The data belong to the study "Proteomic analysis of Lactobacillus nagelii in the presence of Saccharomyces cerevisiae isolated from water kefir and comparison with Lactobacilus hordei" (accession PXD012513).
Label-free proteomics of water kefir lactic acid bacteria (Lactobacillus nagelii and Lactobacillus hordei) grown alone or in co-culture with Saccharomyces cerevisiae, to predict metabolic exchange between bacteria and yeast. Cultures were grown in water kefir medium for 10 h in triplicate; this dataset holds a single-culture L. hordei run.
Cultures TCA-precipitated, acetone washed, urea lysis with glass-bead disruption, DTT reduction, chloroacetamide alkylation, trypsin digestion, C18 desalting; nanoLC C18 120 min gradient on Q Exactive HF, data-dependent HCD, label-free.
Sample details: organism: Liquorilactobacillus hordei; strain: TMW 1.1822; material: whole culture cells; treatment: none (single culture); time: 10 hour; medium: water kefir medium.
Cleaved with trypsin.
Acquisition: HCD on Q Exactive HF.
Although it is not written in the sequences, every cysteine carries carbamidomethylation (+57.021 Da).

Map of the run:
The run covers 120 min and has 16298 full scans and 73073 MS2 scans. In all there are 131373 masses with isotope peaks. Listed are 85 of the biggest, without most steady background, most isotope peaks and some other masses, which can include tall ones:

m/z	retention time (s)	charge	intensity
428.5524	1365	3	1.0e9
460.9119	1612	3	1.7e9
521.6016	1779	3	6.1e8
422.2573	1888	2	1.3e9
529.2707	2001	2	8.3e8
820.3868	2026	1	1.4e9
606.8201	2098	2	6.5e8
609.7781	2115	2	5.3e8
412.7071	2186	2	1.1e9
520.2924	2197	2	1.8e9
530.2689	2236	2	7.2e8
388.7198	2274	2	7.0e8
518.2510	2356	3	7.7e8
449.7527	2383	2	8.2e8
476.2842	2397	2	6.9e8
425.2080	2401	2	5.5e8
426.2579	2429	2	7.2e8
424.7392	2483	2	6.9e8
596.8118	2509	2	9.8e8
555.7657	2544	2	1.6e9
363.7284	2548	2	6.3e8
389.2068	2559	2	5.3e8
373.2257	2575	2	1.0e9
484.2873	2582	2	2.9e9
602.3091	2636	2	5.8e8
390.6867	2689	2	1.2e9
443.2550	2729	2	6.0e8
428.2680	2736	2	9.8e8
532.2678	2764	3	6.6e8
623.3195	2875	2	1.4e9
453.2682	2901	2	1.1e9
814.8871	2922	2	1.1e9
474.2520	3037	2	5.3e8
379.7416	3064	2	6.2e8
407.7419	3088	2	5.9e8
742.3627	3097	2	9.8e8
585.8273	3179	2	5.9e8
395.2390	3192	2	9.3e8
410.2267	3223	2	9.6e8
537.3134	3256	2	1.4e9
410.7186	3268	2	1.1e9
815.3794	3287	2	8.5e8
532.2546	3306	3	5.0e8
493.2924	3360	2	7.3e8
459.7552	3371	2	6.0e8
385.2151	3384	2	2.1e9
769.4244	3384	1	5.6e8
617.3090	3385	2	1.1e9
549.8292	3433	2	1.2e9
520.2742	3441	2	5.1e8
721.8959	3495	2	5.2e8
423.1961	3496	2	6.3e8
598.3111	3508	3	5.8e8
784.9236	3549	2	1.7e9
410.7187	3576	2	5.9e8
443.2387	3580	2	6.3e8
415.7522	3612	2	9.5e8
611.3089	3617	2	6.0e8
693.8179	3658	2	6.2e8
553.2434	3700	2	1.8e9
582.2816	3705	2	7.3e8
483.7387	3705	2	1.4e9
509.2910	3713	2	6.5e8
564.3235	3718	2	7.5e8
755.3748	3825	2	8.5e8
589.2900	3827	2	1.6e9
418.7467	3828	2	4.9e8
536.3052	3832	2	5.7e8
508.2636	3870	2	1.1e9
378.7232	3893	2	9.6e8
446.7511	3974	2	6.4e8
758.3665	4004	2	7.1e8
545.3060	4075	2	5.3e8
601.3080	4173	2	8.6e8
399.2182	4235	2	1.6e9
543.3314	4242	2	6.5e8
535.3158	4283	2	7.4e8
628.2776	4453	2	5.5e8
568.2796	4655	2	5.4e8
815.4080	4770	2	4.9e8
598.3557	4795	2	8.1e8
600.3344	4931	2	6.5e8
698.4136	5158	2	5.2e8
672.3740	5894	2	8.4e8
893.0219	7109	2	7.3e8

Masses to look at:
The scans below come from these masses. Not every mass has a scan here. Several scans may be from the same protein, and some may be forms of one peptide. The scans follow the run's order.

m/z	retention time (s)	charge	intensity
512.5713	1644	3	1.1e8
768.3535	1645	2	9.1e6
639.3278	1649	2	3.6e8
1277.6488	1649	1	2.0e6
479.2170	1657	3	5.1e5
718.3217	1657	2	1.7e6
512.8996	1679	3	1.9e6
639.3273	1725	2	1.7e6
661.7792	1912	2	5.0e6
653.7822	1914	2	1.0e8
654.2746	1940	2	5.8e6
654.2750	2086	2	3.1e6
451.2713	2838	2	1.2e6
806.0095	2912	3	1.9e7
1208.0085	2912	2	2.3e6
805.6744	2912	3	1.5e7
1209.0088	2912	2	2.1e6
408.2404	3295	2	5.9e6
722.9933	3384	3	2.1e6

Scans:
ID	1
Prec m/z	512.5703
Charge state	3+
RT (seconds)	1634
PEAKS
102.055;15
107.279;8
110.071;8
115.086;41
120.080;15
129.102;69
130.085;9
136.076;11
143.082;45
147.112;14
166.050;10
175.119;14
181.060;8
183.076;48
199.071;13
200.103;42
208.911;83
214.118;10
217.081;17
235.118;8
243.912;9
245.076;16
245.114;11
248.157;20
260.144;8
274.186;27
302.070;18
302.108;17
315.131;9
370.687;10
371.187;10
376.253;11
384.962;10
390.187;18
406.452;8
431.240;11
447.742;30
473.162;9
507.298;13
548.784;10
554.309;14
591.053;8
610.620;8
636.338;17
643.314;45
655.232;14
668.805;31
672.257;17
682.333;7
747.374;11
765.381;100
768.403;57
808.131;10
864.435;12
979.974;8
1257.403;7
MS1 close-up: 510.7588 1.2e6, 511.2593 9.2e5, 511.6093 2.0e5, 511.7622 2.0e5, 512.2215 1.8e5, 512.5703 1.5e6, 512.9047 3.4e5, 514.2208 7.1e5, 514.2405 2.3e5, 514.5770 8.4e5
Ranked matches:
1) AQDENNVEEMKTK - 99%
Source protein: Chaperone protein DnaK (dnaK, A0A3Q8CM07, Liquorilactobacillus hordei)
Matched peaks: y6 = 765.381; y1-H2O = 129.102; b2-NH3 = 183.076; b2 = 200.103; y11++ = 668.805; y2 = 248.157; b6 = 672.257; y5 = 636.338; imm E = 102.055; b6-NH3 = 655.232; y1 = 147.112; y4 = 507.298; y7 = 864.435; y3 = 376.253; y6-H2O = 747.374; int DENN = 473.162; y1-NH3 = 130.085; b3 = 315.131

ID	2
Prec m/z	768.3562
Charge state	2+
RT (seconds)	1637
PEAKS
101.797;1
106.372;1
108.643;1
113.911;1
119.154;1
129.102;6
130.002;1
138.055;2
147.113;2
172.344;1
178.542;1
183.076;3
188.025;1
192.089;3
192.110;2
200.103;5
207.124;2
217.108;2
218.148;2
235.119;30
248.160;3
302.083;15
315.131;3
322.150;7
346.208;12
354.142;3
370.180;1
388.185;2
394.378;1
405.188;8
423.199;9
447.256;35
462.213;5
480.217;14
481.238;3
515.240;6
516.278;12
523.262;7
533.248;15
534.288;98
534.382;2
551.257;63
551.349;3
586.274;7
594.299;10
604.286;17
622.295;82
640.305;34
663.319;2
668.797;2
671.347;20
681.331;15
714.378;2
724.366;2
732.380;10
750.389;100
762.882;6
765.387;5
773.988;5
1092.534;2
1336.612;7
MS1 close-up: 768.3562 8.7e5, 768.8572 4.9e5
The same neutral mass as scan 1, in a different charge state and at about the same time. The peaks in common include that scan's b2, b3, y1, y2, y6 and y11++.
Ranked matches:
1) AQDENNVEEMKTK - 90%
Source protein: Chaperone protein DnaK (dnaK, A0A3Q8CM07, Liquorilactobacillus hordei)
Matched peaks: y11 = 1336.612; y1-H2O = 129.102; y6 = 765.387; b2 = 200.103; y2 = 248.160; b2-NH3 = 183.076; b3 = 315.131; y8-NH3++ = 481.238; y9 = 1092.534; y1 = 147.113; y11++ = 668.797

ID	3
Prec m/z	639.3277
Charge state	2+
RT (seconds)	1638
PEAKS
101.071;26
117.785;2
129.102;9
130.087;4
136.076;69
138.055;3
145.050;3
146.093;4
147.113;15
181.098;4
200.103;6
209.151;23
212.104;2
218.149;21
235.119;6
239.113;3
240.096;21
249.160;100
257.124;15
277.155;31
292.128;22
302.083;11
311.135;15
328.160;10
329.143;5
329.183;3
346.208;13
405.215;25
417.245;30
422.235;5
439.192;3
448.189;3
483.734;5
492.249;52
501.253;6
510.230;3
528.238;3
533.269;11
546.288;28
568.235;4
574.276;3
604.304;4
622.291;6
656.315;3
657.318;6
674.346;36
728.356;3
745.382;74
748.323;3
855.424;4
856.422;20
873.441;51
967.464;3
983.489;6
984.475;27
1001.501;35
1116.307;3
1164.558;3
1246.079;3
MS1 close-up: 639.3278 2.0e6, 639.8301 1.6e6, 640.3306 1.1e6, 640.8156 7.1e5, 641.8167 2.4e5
Ranked matches:
1) LYQQAQEAQAK - 99%
Source protein: Chaperone protein DnaK (dnaK, A0A3Q8CM07, Liquorilactobacillus hordei)
Matched peaks: a2 = 249.160; y7 = 745.382; imm Y = 136.076; y9-H2O++ = 492.249; y8 = 873.441; y6 = 674.346; y9 = 1001.501; b2 = 277.155; y4 = 417.245; y5 = 546.288; y9-NH3 = 984.475; imm Q = 101.071; b3 = 405.215; int YQ = 292.128; y2 = 218.149; y8-NH3 = 856.422; int QQ = 257.124; y1 = 147.113; int AQE-H2O = 311.135; y3 = 346.208; b4 = 533.269; int QQA = 328.160; y1-H2O = 129.102; y9-H2O = 983.489; y6-NH3 = 657.318; int QA = 200.103; y9++ = 501.253; int AQE = 329.143; b5 = 604.304; y1-NH3 = 130.087; y8-H2O = 855.424; y10 = 1164.558; y3-NH3 = 329.183; y10-NH3++ = 574.276; y7-NH3 = 728.356

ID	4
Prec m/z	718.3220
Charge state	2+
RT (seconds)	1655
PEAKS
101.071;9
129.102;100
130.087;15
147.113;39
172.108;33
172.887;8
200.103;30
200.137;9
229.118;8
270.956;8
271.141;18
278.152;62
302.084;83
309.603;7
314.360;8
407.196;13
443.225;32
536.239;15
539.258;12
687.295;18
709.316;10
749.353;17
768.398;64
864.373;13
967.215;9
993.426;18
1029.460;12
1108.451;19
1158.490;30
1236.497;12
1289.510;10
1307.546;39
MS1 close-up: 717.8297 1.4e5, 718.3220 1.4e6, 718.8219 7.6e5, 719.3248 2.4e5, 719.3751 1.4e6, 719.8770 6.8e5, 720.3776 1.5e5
Ranked matches:
1) KAQDEN(+0.98)NVEEMK - 99%
Source protein: Chaperone protein DnaK (dnaK, A0A3Q8CM07, Liquorilactobacillus hordei)
Matched peaks: y1-H2O = 129.102; y2 = 278.152; y1 = 147.113; y11 = 1307.546; int AQ-CO = 172.108; b4 = 443.225; int AQ = 200.103; b10 = 1158.490; y9 = 1108.451; y8 = 993.426; b6 = 687.295; y6 = 749.353; y1-NH3 = 130.087; y4 = 536.239; y7 = 864.373; y3 = 407.196; b9 = 1029.460; y10 = 1236.497; b11 = 1289.510; parent-H2O++ = 709.316; imm Q = 101.071; b2 = 200.137; int VE = 229.118

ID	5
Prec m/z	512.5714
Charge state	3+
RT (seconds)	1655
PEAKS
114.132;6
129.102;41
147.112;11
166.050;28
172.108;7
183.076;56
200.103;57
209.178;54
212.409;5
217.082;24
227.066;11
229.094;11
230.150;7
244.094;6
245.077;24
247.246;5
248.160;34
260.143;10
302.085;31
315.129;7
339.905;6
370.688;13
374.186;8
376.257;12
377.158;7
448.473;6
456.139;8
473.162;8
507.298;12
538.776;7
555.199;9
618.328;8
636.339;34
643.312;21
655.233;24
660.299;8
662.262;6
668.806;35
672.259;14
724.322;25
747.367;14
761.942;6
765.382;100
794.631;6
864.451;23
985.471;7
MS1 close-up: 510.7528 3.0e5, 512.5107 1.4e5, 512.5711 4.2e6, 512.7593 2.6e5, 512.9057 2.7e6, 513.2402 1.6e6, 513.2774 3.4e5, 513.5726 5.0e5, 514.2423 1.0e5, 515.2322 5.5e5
Same precursor as scan 1 and at about the same time. Shared peaks include that scan's y1, y2, y3, y4, y5, y6, y7 and y11++.
Ranked matches:
1) AQDENNVEEMKTK - 99%
Source protein: Chaperone protein DnaK (dnaK, A0A3Q8CM07, Liquorilactobacillus hordei)
Matched peaks: y6 = 765.382; b2 = 200.103; b2-NH3 = 183.076; y1-H2O = 129.102; y11++ = 668.806; y2 = 248.160; y5 = 636.339; y12-NH3++ = 724.322; int DE-CO = 217.082; b6-NH3 = 655.233; int DE = 245.077; y7 = 864.451; y6-H2O = 747.367; b6 = 672.259; y4 = 507.298; y3 = 376.257; int NN = 229.094; y1 = 147.112; int DE-H2O = 227.066; int MK = 260.143; y11-NH3++ = 660.299; y6-H2O++ = 374.186; y5-H2O = 618.328; int DENN = 473.162; a2 = 172.108; y2-H2O = 230.150; b3 = 315.129; int QD = 244.094

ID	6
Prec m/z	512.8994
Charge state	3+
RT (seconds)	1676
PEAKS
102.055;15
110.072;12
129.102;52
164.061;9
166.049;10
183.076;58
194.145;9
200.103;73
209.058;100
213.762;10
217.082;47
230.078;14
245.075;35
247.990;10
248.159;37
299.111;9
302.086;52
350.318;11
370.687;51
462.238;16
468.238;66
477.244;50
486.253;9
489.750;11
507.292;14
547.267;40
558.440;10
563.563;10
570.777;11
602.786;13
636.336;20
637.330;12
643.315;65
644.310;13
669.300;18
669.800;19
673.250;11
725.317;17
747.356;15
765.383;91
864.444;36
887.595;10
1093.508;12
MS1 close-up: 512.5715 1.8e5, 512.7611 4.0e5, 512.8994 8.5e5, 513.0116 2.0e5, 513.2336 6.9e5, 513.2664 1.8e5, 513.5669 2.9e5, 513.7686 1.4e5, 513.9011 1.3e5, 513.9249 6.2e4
Against scan 2, the neutral mass is about 0.98 Da heavier. The peaks in common include that scan's b2, y2 and y6. Shifted by that mass, divided by the ion's charge: that scan's y9 to 1093.508, y11++ to 669.300.
Ranked matches:
1) AQDEN(+0.98)NVEEMKTK - 65%
2) AQDENN(+0.98)VEEMKTK - 35%
The doubt is over which residue is modified.
Source protein: Chaperone protein DnaK (dnaK, A0A3Q8CM07, Liquorilactobacillus hordei)
Matched peaks under the best match: y6 = 765.383; b2 = 200.103; b2-NH3 = 183.076; y1-H2O = 129.102; y9++ = 547.267; y2 = 248.159; y7 = 864.444; y5 = 636.336; y11++ isotope = 669.800; y11++ = 669.300; imm E = 102.055; y6-H2O = 747.356; y4 = 507.292; y10-H2O++ = 602.786; y9 = 1093.508; b6 = 673.250; y8++ = 489.750

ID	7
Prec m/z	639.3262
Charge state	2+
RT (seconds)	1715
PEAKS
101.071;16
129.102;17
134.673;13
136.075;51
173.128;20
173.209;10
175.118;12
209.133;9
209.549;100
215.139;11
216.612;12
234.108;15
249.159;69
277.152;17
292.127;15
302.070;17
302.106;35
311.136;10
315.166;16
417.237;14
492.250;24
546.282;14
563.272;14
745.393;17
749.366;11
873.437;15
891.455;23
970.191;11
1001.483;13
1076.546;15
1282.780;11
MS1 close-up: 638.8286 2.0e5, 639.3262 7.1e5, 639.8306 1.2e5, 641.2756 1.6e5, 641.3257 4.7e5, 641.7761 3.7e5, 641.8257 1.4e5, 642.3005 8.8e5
Same precursor as scan 3. The peaks in common include scan 3's b2, y4, y5, y7, y8 and y9.
Ranked matches:
1) LYQQAQEAQAK - 99%
Source protein: Chaperone protein DnaK (dnaK, A0A3Q8CM07, Liquorilactobacillus hordei)
Matched peaks: a2 = 249.159; imm Y = 136.075; y9-H2O++ = 492.250; y7 = 745.393; b2 = 277.152; y1-H2O = 129.102; imm Q = 101.071; y8 = 873.437; y5 = 546.282; y4 = 417.237; y9 = 1001.483

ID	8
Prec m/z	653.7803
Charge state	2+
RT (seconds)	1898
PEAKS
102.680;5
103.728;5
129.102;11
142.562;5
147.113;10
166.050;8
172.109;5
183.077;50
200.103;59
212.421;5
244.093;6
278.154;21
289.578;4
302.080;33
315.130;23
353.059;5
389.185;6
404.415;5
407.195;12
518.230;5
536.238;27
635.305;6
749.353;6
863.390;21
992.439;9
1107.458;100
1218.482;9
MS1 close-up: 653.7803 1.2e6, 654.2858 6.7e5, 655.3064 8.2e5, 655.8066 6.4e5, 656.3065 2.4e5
Compared with scan 1, this peptide measures about 229.14 Da lighter. Shared peaks include that scan's b2, b3 and y1. Moved by the same mass: that scan's y4 to 278.154 (y2 here), y5 to 407.195 (y3 here), y6 to 536.238 (y4 here), y7 to 635.305 (y5 here).
Ranked matches:
1) AQDENNVEEMK - 99%
Source protein: Chaperone protein DnaK (dnaK, A0A3Q8CM07, Liquorilactobacillus hordei)
Matched peaks: y9 = 1107.458; b2 = 200.103; b2-NH3 = 183.077; y4 = 536.238; b3 = 315.130; y7 = 863.390; y2 = 278.154; y3 = 407.195; y1-H2O = 129.102; y1 = 147.113; y8 = 992.439; y10-NH3 = 1218.482; y5 = 635.305; y6 = 749.353; y3-H2O = 389.185; int QD = 244.093; y4-H2O = 518.230; a2 = 172.109

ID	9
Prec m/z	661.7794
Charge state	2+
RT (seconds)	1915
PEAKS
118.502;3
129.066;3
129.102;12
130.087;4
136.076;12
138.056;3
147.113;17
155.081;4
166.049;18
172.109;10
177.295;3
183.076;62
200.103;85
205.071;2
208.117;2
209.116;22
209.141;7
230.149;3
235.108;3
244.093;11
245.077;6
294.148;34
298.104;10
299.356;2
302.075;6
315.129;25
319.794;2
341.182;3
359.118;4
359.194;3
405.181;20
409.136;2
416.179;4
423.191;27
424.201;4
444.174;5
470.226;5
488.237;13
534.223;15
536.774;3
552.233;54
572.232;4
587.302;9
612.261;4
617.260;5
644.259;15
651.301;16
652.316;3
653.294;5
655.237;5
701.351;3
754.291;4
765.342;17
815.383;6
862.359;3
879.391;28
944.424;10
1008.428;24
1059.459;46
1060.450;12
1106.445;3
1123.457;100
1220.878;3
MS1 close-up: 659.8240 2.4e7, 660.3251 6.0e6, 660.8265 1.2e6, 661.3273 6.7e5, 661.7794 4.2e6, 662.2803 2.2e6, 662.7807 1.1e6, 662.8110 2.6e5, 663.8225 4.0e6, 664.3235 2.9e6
Against scan 8, this peptide measures about 16.00 Da heavier. The peaks in common include scan 8's b2, b3 and y1. Shifted by that mass: that scan's y2 to 294.148, y3 to 423.191, y4 to 552.233, y5 to 651.301, y6 to 765.342.
Ranked matches:
1) AQDENNVEEM(+15.99)K - 99%
Source protein: Chaperone protein DnaK (dnaK, A0A3Q8CM07, Liquorilactobacillus hordei)
Matched peaks: y9 = 1123.457; b2 = 200.103; b2-NH3 = 183.076; y4 = 552.233; y9-CH4SO = 1059.459; y2 = 294.148; y7 = 879.391; y3 = 423.191; b3 = 315.129; y8 = 1008.428; y3-H2O = 405.181; y1 = 147.113; y6 = 765.342; y5 = 651.301; y4-H2O = 534.223; y4-CH4SO = 488.237; y1-H2O = 129.102; int QD = 244.093; a2 = 172.109; b3-NH3 = 298.104; y5-CH4SO = 587.302; y7-CH4SO = 815.383; int DE = 245.077; y10-H2O++ = 617.260; b4 = 444.174; b6-NH3 = 655.237; a4 = 416.179; int DEN = 359.118; y1-NH3 = 130.087; y3-CH4SO = 359.194; y7-NH3 = 862.359; y6-CH4SO = 701.351; y2-CH4SO = 230.149

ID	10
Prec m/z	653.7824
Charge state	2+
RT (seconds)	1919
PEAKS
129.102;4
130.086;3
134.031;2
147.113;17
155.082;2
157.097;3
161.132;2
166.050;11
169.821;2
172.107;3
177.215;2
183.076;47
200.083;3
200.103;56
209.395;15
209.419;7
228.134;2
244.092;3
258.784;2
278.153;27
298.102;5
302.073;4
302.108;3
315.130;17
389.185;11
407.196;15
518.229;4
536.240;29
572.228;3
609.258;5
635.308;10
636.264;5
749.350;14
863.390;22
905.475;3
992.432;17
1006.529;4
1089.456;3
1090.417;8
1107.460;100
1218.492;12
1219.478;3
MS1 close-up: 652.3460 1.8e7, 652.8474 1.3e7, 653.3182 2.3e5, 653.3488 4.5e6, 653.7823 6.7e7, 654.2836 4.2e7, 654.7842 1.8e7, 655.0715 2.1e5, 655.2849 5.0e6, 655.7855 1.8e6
The same precursor as scan 8 and at about the same time. Recurring here: scan 8's y2, y3, y4, y5, y6, y7, y8 and y9.
Ranked matches:
1) AQDENNVEEMK - 99%
Source protein: Chaperone protein DnaK (dnaK, A0A3Q8CM07, Liquorilactobacillus hordei)
Matched peaks: y9 = 1107.460; b2 = 200.103; b2-NH3 = 183.076; y4 = 536.240; y2 = 278.153; y7 = 863.390; y1 = 147.113; y8 = 992.432; b3 = 315.130; y3 = 407.196; y6 = 749.350; y10-NH3 = 1218.492; y3-H2O = 389.185; y5 = 635.308; y10-H2O++ = 609.258; b3-NH3 = 298.102; y4-H2O = 518.229; y1-H2O = 129.102; y1-NH3 = 130.086; int QD = 244.092; a2 = 172.107; y9-H2O = 1089.456

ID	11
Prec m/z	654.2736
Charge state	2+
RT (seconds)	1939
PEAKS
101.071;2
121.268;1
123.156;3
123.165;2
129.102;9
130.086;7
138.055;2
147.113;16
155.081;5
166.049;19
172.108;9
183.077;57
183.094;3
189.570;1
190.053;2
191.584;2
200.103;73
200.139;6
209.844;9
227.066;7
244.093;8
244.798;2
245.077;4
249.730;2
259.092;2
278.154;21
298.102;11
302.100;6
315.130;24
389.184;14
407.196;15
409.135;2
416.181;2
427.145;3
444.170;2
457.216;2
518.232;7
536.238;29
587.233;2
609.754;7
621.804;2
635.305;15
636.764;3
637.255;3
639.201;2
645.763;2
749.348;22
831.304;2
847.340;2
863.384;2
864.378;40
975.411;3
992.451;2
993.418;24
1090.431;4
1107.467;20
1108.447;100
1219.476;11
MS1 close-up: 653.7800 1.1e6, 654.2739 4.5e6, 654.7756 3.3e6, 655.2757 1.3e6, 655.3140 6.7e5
Compared with scan 10, this peptide measures about 0.98 Da heavier. Shared peaks include scan 10's b2, b3, y1, y2, y3, y4, y5 and y6. Moved by the same mass: scan 10's y7 to 864.378, y8 to 993.418, y9 to 1108.447.
Ranked matches:
1) AQDEN(+0.98)NVEEMK - 95%
Source protein: Chaperone protein DnaK (dnaK, A0A3Q8CM07, Liquorilactobacillus hordei)
Matched peaks: y9 = 1108.447; b2 = 200.103; b2-NH3 = 183.077; y7 = 864.378; y4 = 536.238; y8 = 993.418; b3 = 315.130; y6 = 749.348; y2 = 278.154; y1 = 147.113; y3 = 407.196; y5 = 635.305; y3-H2O = 389.184; b3-NH3 = 298.102; y10-NH3 = 1219.476; a2 = 172.108; y1-H2O = 129.102; int QD = 244.093; int DE-H2O = 227.066; y10-H2O++ = 609.754; y1-NH3 = 130.086; y4-H2O = 518.232; y9-H2O = 1090.431; int DE = 245.077; b4-NH3 = 427.145; y8-H2O = 975.411; imm Q = 101.071; b4 = 444.170; int EE = 259.092; parent-NH3++ = 645.763; a4 = 416.181

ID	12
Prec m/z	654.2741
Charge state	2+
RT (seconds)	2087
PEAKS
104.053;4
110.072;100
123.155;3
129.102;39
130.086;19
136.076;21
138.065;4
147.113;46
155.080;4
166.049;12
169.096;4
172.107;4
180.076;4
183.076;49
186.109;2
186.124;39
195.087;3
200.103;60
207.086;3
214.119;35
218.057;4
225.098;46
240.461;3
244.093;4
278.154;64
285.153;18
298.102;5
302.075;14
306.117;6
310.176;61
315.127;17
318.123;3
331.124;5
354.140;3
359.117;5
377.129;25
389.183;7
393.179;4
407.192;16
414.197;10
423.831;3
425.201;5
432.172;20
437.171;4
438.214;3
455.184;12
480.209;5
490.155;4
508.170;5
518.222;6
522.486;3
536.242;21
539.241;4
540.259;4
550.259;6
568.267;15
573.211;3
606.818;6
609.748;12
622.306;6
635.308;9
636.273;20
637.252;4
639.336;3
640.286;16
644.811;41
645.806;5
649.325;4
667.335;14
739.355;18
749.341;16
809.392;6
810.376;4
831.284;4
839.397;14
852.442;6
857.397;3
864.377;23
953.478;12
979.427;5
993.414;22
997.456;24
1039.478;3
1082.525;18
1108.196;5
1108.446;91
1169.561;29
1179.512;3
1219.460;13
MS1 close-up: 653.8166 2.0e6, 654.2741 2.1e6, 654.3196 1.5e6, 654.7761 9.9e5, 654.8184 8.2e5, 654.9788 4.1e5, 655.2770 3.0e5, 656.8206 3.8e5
The same precursor as scan 11, but 2 min later. Recurring here: that scan's y2, y3, y4, y5, y6, y7, y8 and y9.
Ranked matches:
1) AQDEN(+0.98)NVEEMK - 95%
Source protein: Chaperone protein DnaK (dnaK, A0A3Q8CM07, Liquorilactobacillus hordei)
Matched peaks: y9 = 1108.446; y2 = 278.154; b2 = 200.103; b2-NH3 = 183.076; y1 = 147.113; y1-H2O = 129.102; y7 = 864.377; y8 = 993.414; y4 = 536.242; y1-NH3 = 130.086; b3 = 315.127; y3 = 407.192; y6 = 749.341; y10-H2O++ = 609.748; y5 = 635.308; y3-H2O = 389.183; y4-H2O = 518.222; int EN(+0.98)N = 359.117; b3-NH3 = 298.102; a2 = 172.107; imm M = 104.053

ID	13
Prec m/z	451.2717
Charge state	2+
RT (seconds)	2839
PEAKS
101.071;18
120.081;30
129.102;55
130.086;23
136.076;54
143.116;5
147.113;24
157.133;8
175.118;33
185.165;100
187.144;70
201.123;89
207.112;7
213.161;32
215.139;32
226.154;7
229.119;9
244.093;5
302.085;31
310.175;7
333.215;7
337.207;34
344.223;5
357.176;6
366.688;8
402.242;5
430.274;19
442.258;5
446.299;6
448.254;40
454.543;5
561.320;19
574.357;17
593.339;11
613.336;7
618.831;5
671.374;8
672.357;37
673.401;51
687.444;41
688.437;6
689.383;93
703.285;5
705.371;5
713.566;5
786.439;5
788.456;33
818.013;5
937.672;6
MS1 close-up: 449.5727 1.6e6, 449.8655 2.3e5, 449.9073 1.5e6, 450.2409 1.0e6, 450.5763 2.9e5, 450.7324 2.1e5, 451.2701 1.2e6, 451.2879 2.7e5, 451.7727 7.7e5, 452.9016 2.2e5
Ranked matches:
1) IVQDLSVK - 99%
Source protein: Chaperone protein DnaK (dnaK, A0A3Q8CM07, Liquorilactobacillus hordei)
Matched peaks: a2 = 185.165; y6 = 689.383; y1-H2O = 129.102; y6-NH3 = 672.357; y7 = 788.456; y4-NH3++ = 215.139; b2 = 213.161; y1 = 147.113; y1-NH3 = 130.086; y5 = 561.320; imm Q = 101.071; y6-H2O = 671.374; y3 = 333.215; y4 = 446.299; int QDL = 357.176

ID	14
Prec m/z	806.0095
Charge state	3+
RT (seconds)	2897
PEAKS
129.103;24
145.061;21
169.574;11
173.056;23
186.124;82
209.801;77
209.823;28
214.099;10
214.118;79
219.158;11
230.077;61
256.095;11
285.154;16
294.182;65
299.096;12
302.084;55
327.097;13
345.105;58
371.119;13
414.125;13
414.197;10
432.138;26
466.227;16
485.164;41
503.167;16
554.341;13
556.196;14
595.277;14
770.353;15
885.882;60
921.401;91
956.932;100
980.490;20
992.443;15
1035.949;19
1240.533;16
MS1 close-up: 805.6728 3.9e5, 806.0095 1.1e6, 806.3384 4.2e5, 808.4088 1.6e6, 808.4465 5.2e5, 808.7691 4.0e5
Ranked matches:
1) DGGDSAAAGTEDKTNDDTVEGDFK at M+1 - 90%
Source protein: Chaperone protein DnaK (dnaK, A0A3Q8CM07, Liquorilactobacillus hordei)
Matched peaks: y18++ = 956.932; y17++ = 921.401; int AAA = 214.118; y2 = 294.182; b3 = 230.077; y16++ = 885.882; b4 = 345.105; b6-H2O = 485.164; b5 = 432.138; y1-H2O = 129.103; b2 = 173.056; a2 = 145.061; y20++ = 1035.949; y11 = 1240.533; b6 = 503.167; y4 = 466.227; y19++ = 992.443; y5 = 595.277; b7-H2O = 556.196; b4-H2O = 327.097; b5-H2O = 414.125

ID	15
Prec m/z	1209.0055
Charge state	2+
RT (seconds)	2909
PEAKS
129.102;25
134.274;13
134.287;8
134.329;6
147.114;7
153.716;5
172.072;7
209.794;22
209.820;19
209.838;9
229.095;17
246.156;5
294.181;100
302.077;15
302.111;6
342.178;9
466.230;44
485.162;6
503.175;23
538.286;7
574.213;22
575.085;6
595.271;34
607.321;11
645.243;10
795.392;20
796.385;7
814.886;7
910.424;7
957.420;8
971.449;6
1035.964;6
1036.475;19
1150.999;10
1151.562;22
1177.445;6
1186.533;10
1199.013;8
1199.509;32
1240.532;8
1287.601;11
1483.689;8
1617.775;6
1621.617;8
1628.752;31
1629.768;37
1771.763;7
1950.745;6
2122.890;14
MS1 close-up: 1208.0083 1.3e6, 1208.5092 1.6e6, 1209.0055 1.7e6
Ranked matches:
1) DGGDSAAAGTEDKTN(+0.98)DDTVEGDFK at M+1 - 60%
2) DGGDSAAAGTEDKTNDDTVEGDFK at M+2 - 25%
Deamidation and a 13C precursor both add about 1 Da.
Source protein: Chaperone protein DnaK (dnaK, A0A3Q8CM07, Liquorilactobacillus hordei)
Matched peaks under the best match: y2 = 294.181; y4 = 466.230; y5 = 595.271; parent-H2O++ = 1199.509; y1-H2O = 129.102; b6 = 503.175; b7 = 574.213; y7 = 795.392; b8 = 645.243; y23++ = 1150.999; y18++ = 957.420; b17 = 1621.617; y8 = 910.424; y1 = 147.114; y16 = 1771.763; b20 = 1950.745; b6-H2O = 485.162

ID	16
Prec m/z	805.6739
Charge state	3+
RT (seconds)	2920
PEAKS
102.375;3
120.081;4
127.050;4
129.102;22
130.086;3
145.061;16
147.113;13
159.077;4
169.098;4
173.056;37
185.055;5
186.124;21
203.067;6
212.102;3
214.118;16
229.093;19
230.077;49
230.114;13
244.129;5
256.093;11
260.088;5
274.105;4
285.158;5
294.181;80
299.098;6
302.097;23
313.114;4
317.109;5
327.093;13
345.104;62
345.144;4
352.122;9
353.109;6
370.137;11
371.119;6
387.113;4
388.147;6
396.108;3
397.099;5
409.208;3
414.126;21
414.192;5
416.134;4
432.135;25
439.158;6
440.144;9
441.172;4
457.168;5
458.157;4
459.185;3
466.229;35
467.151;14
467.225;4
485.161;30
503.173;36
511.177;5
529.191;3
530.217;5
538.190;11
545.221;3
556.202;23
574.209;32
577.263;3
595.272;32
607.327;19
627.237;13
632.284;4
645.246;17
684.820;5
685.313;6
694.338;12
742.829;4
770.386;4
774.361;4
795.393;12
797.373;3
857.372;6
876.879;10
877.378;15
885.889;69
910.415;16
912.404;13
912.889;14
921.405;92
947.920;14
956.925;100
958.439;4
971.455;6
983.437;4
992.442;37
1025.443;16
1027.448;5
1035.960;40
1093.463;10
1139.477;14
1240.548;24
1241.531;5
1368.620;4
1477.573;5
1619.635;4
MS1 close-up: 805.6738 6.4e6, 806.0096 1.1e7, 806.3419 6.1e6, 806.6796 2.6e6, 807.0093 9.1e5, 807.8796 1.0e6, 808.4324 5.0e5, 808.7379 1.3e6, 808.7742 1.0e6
Ranked matches:
1) DGGDSAAAGTEDKTNDDTVEGDFK - 99%
Source protein: Chaperone protein DnaK (dnaK, A0A3Q8CM07, Liquorilactobacillus hordei)
Matched peaks: y18++ = 956.925; y17++ = 921.405; y2 = 294.181; y16++ = 885.889; b4 = 345.104; b3 = 230.077; y20++ = 1035.960; b2 = 173.056; y19++ = 992.442; b6 = 503.173; y4 = 466.229; y5 = 595.272; b7 = 574.209; b6-H2O = 485.161; b5 = 432.135; b7-H2O = 556.202; int EGD = 302.097; y1-H2O = 129.102; b5-H2O = 414.126; b8 = 645.246; y8 = 910.415; a2 = 145.061; int AAA = 214.118; y9 = 1025.443; y16-NH3++ = 877.378; y18-H2O++ = 947.920; y17-NH3++ = 912.889; y10 = 1139.477; b8-H2O = 627.237; y17-H2O++ = 912.404; int SAA = 230.114; b4-H2O = 327.093; y1 = 147.113; y6 = 694.338; y7 = 795.393; int DSA-H2O = 256.093; y21++ = 1093.463; y16-H2O++ = 876.879; int DS = 203.067; y15++ = 857.372; int GDS = 260.088; int DK = 244.129; a4 = 317.109; y20-NH3++ = 1027.448; int DS-H2O = 185.055; y12++ = 684.820; imm F = 120.081; int SA = 159.077; int DSA = 274.105; y19-H2O++ = 983.437; y12 = 1368.620; y1-NH3 = 130.086; y3 = 409.208; y5-H2O = 577.263; int SAA-H2O = 212.102

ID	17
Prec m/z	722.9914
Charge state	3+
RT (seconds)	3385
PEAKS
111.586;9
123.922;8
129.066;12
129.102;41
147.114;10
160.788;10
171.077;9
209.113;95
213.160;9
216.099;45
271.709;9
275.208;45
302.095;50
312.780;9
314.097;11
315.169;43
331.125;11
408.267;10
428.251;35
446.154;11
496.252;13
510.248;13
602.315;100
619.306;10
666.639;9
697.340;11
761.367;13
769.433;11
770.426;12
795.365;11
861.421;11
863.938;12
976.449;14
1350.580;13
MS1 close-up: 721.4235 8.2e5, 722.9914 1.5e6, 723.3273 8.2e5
Ranked matches:
1) TNDDTVEGDFKEVDPDDKK - 90%
Source protein: Chaperone protein DnaK (dnaK, A0A3Q8CM07, Liquorilactobacillus hordei)
Matched peaks: y5 = 602.315; b2 = 216.099; y2 = 275.208; y1-H2O = 129.102; y17++ = 976.449; y13++ = 761.367; b3 = 331.125; b4 = 446.154; y15++ = 861.421; b3-NH3 = 314.097; y1 = 147.114

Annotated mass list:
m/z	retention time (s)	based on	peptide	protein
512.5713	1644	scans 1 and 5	AQDENNVEEMKTK	dnaK
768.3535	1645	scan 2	AQDENNVEEMKTK	dnaK
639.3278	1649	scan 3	LYQQAQEAQAK	dnaK
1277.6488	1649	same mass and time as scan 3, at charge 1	LYQQAQEAQAK	dnaK
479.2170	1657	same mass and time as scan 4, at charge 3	KAQDEN(+0.98)NVEEMK	dnaK
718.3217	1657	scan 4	KAQDEN(+0.98)NVEEMK	dnaK
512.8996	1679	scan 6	AQDEN(+0.98)NVEEMKTK (site uncertain)	dnaK
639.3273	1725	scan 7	LYQQAQEAQAK	dnaK
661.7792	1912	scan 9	AQDENNVEEM(+15.99)K	dnaK
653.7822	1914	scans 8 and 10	AQDENNVEEMK	dnaK
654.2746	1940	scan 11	AQDEN(+0.98)NVEEMK	dnaK
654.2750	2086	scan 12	AQDEN(+0.98)NVEEMK	dnaK
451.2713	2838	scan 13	IVQDLSVK	dnaK
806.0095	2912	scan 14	DGGDSAAAGTEDKTNDDTVEGDFK at M+1	dnaK
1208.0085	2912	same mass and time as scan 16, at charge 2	DGGDSAAAGTEDKTNDDTVEGDFK	dnaK
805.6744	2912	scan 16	DGGDSAAAGTEDKTNDDTVEGDFK	dnaK
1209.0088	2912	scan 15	DGGDSAAAGTEDKTN(+0.98)DDTVEGDFK at M+1 (uncertain)	dnaK
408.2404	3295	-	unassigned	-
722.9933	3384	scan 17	TNDDTVEGDFKEVDPDDKK	dnaK

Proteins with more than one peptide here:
- Scans 1, 2, 3, 4, 5, 6, 7, 8, 9, 10, 11, 12, 13, 14, 15, 16 and 17: 7 peptides of Chaperone protein DnaK (dnaK, A0A3Q8CM07, Liquorilactobacillus hordei). These scans cover residues 545-558 and 565-615 of its 615 residues.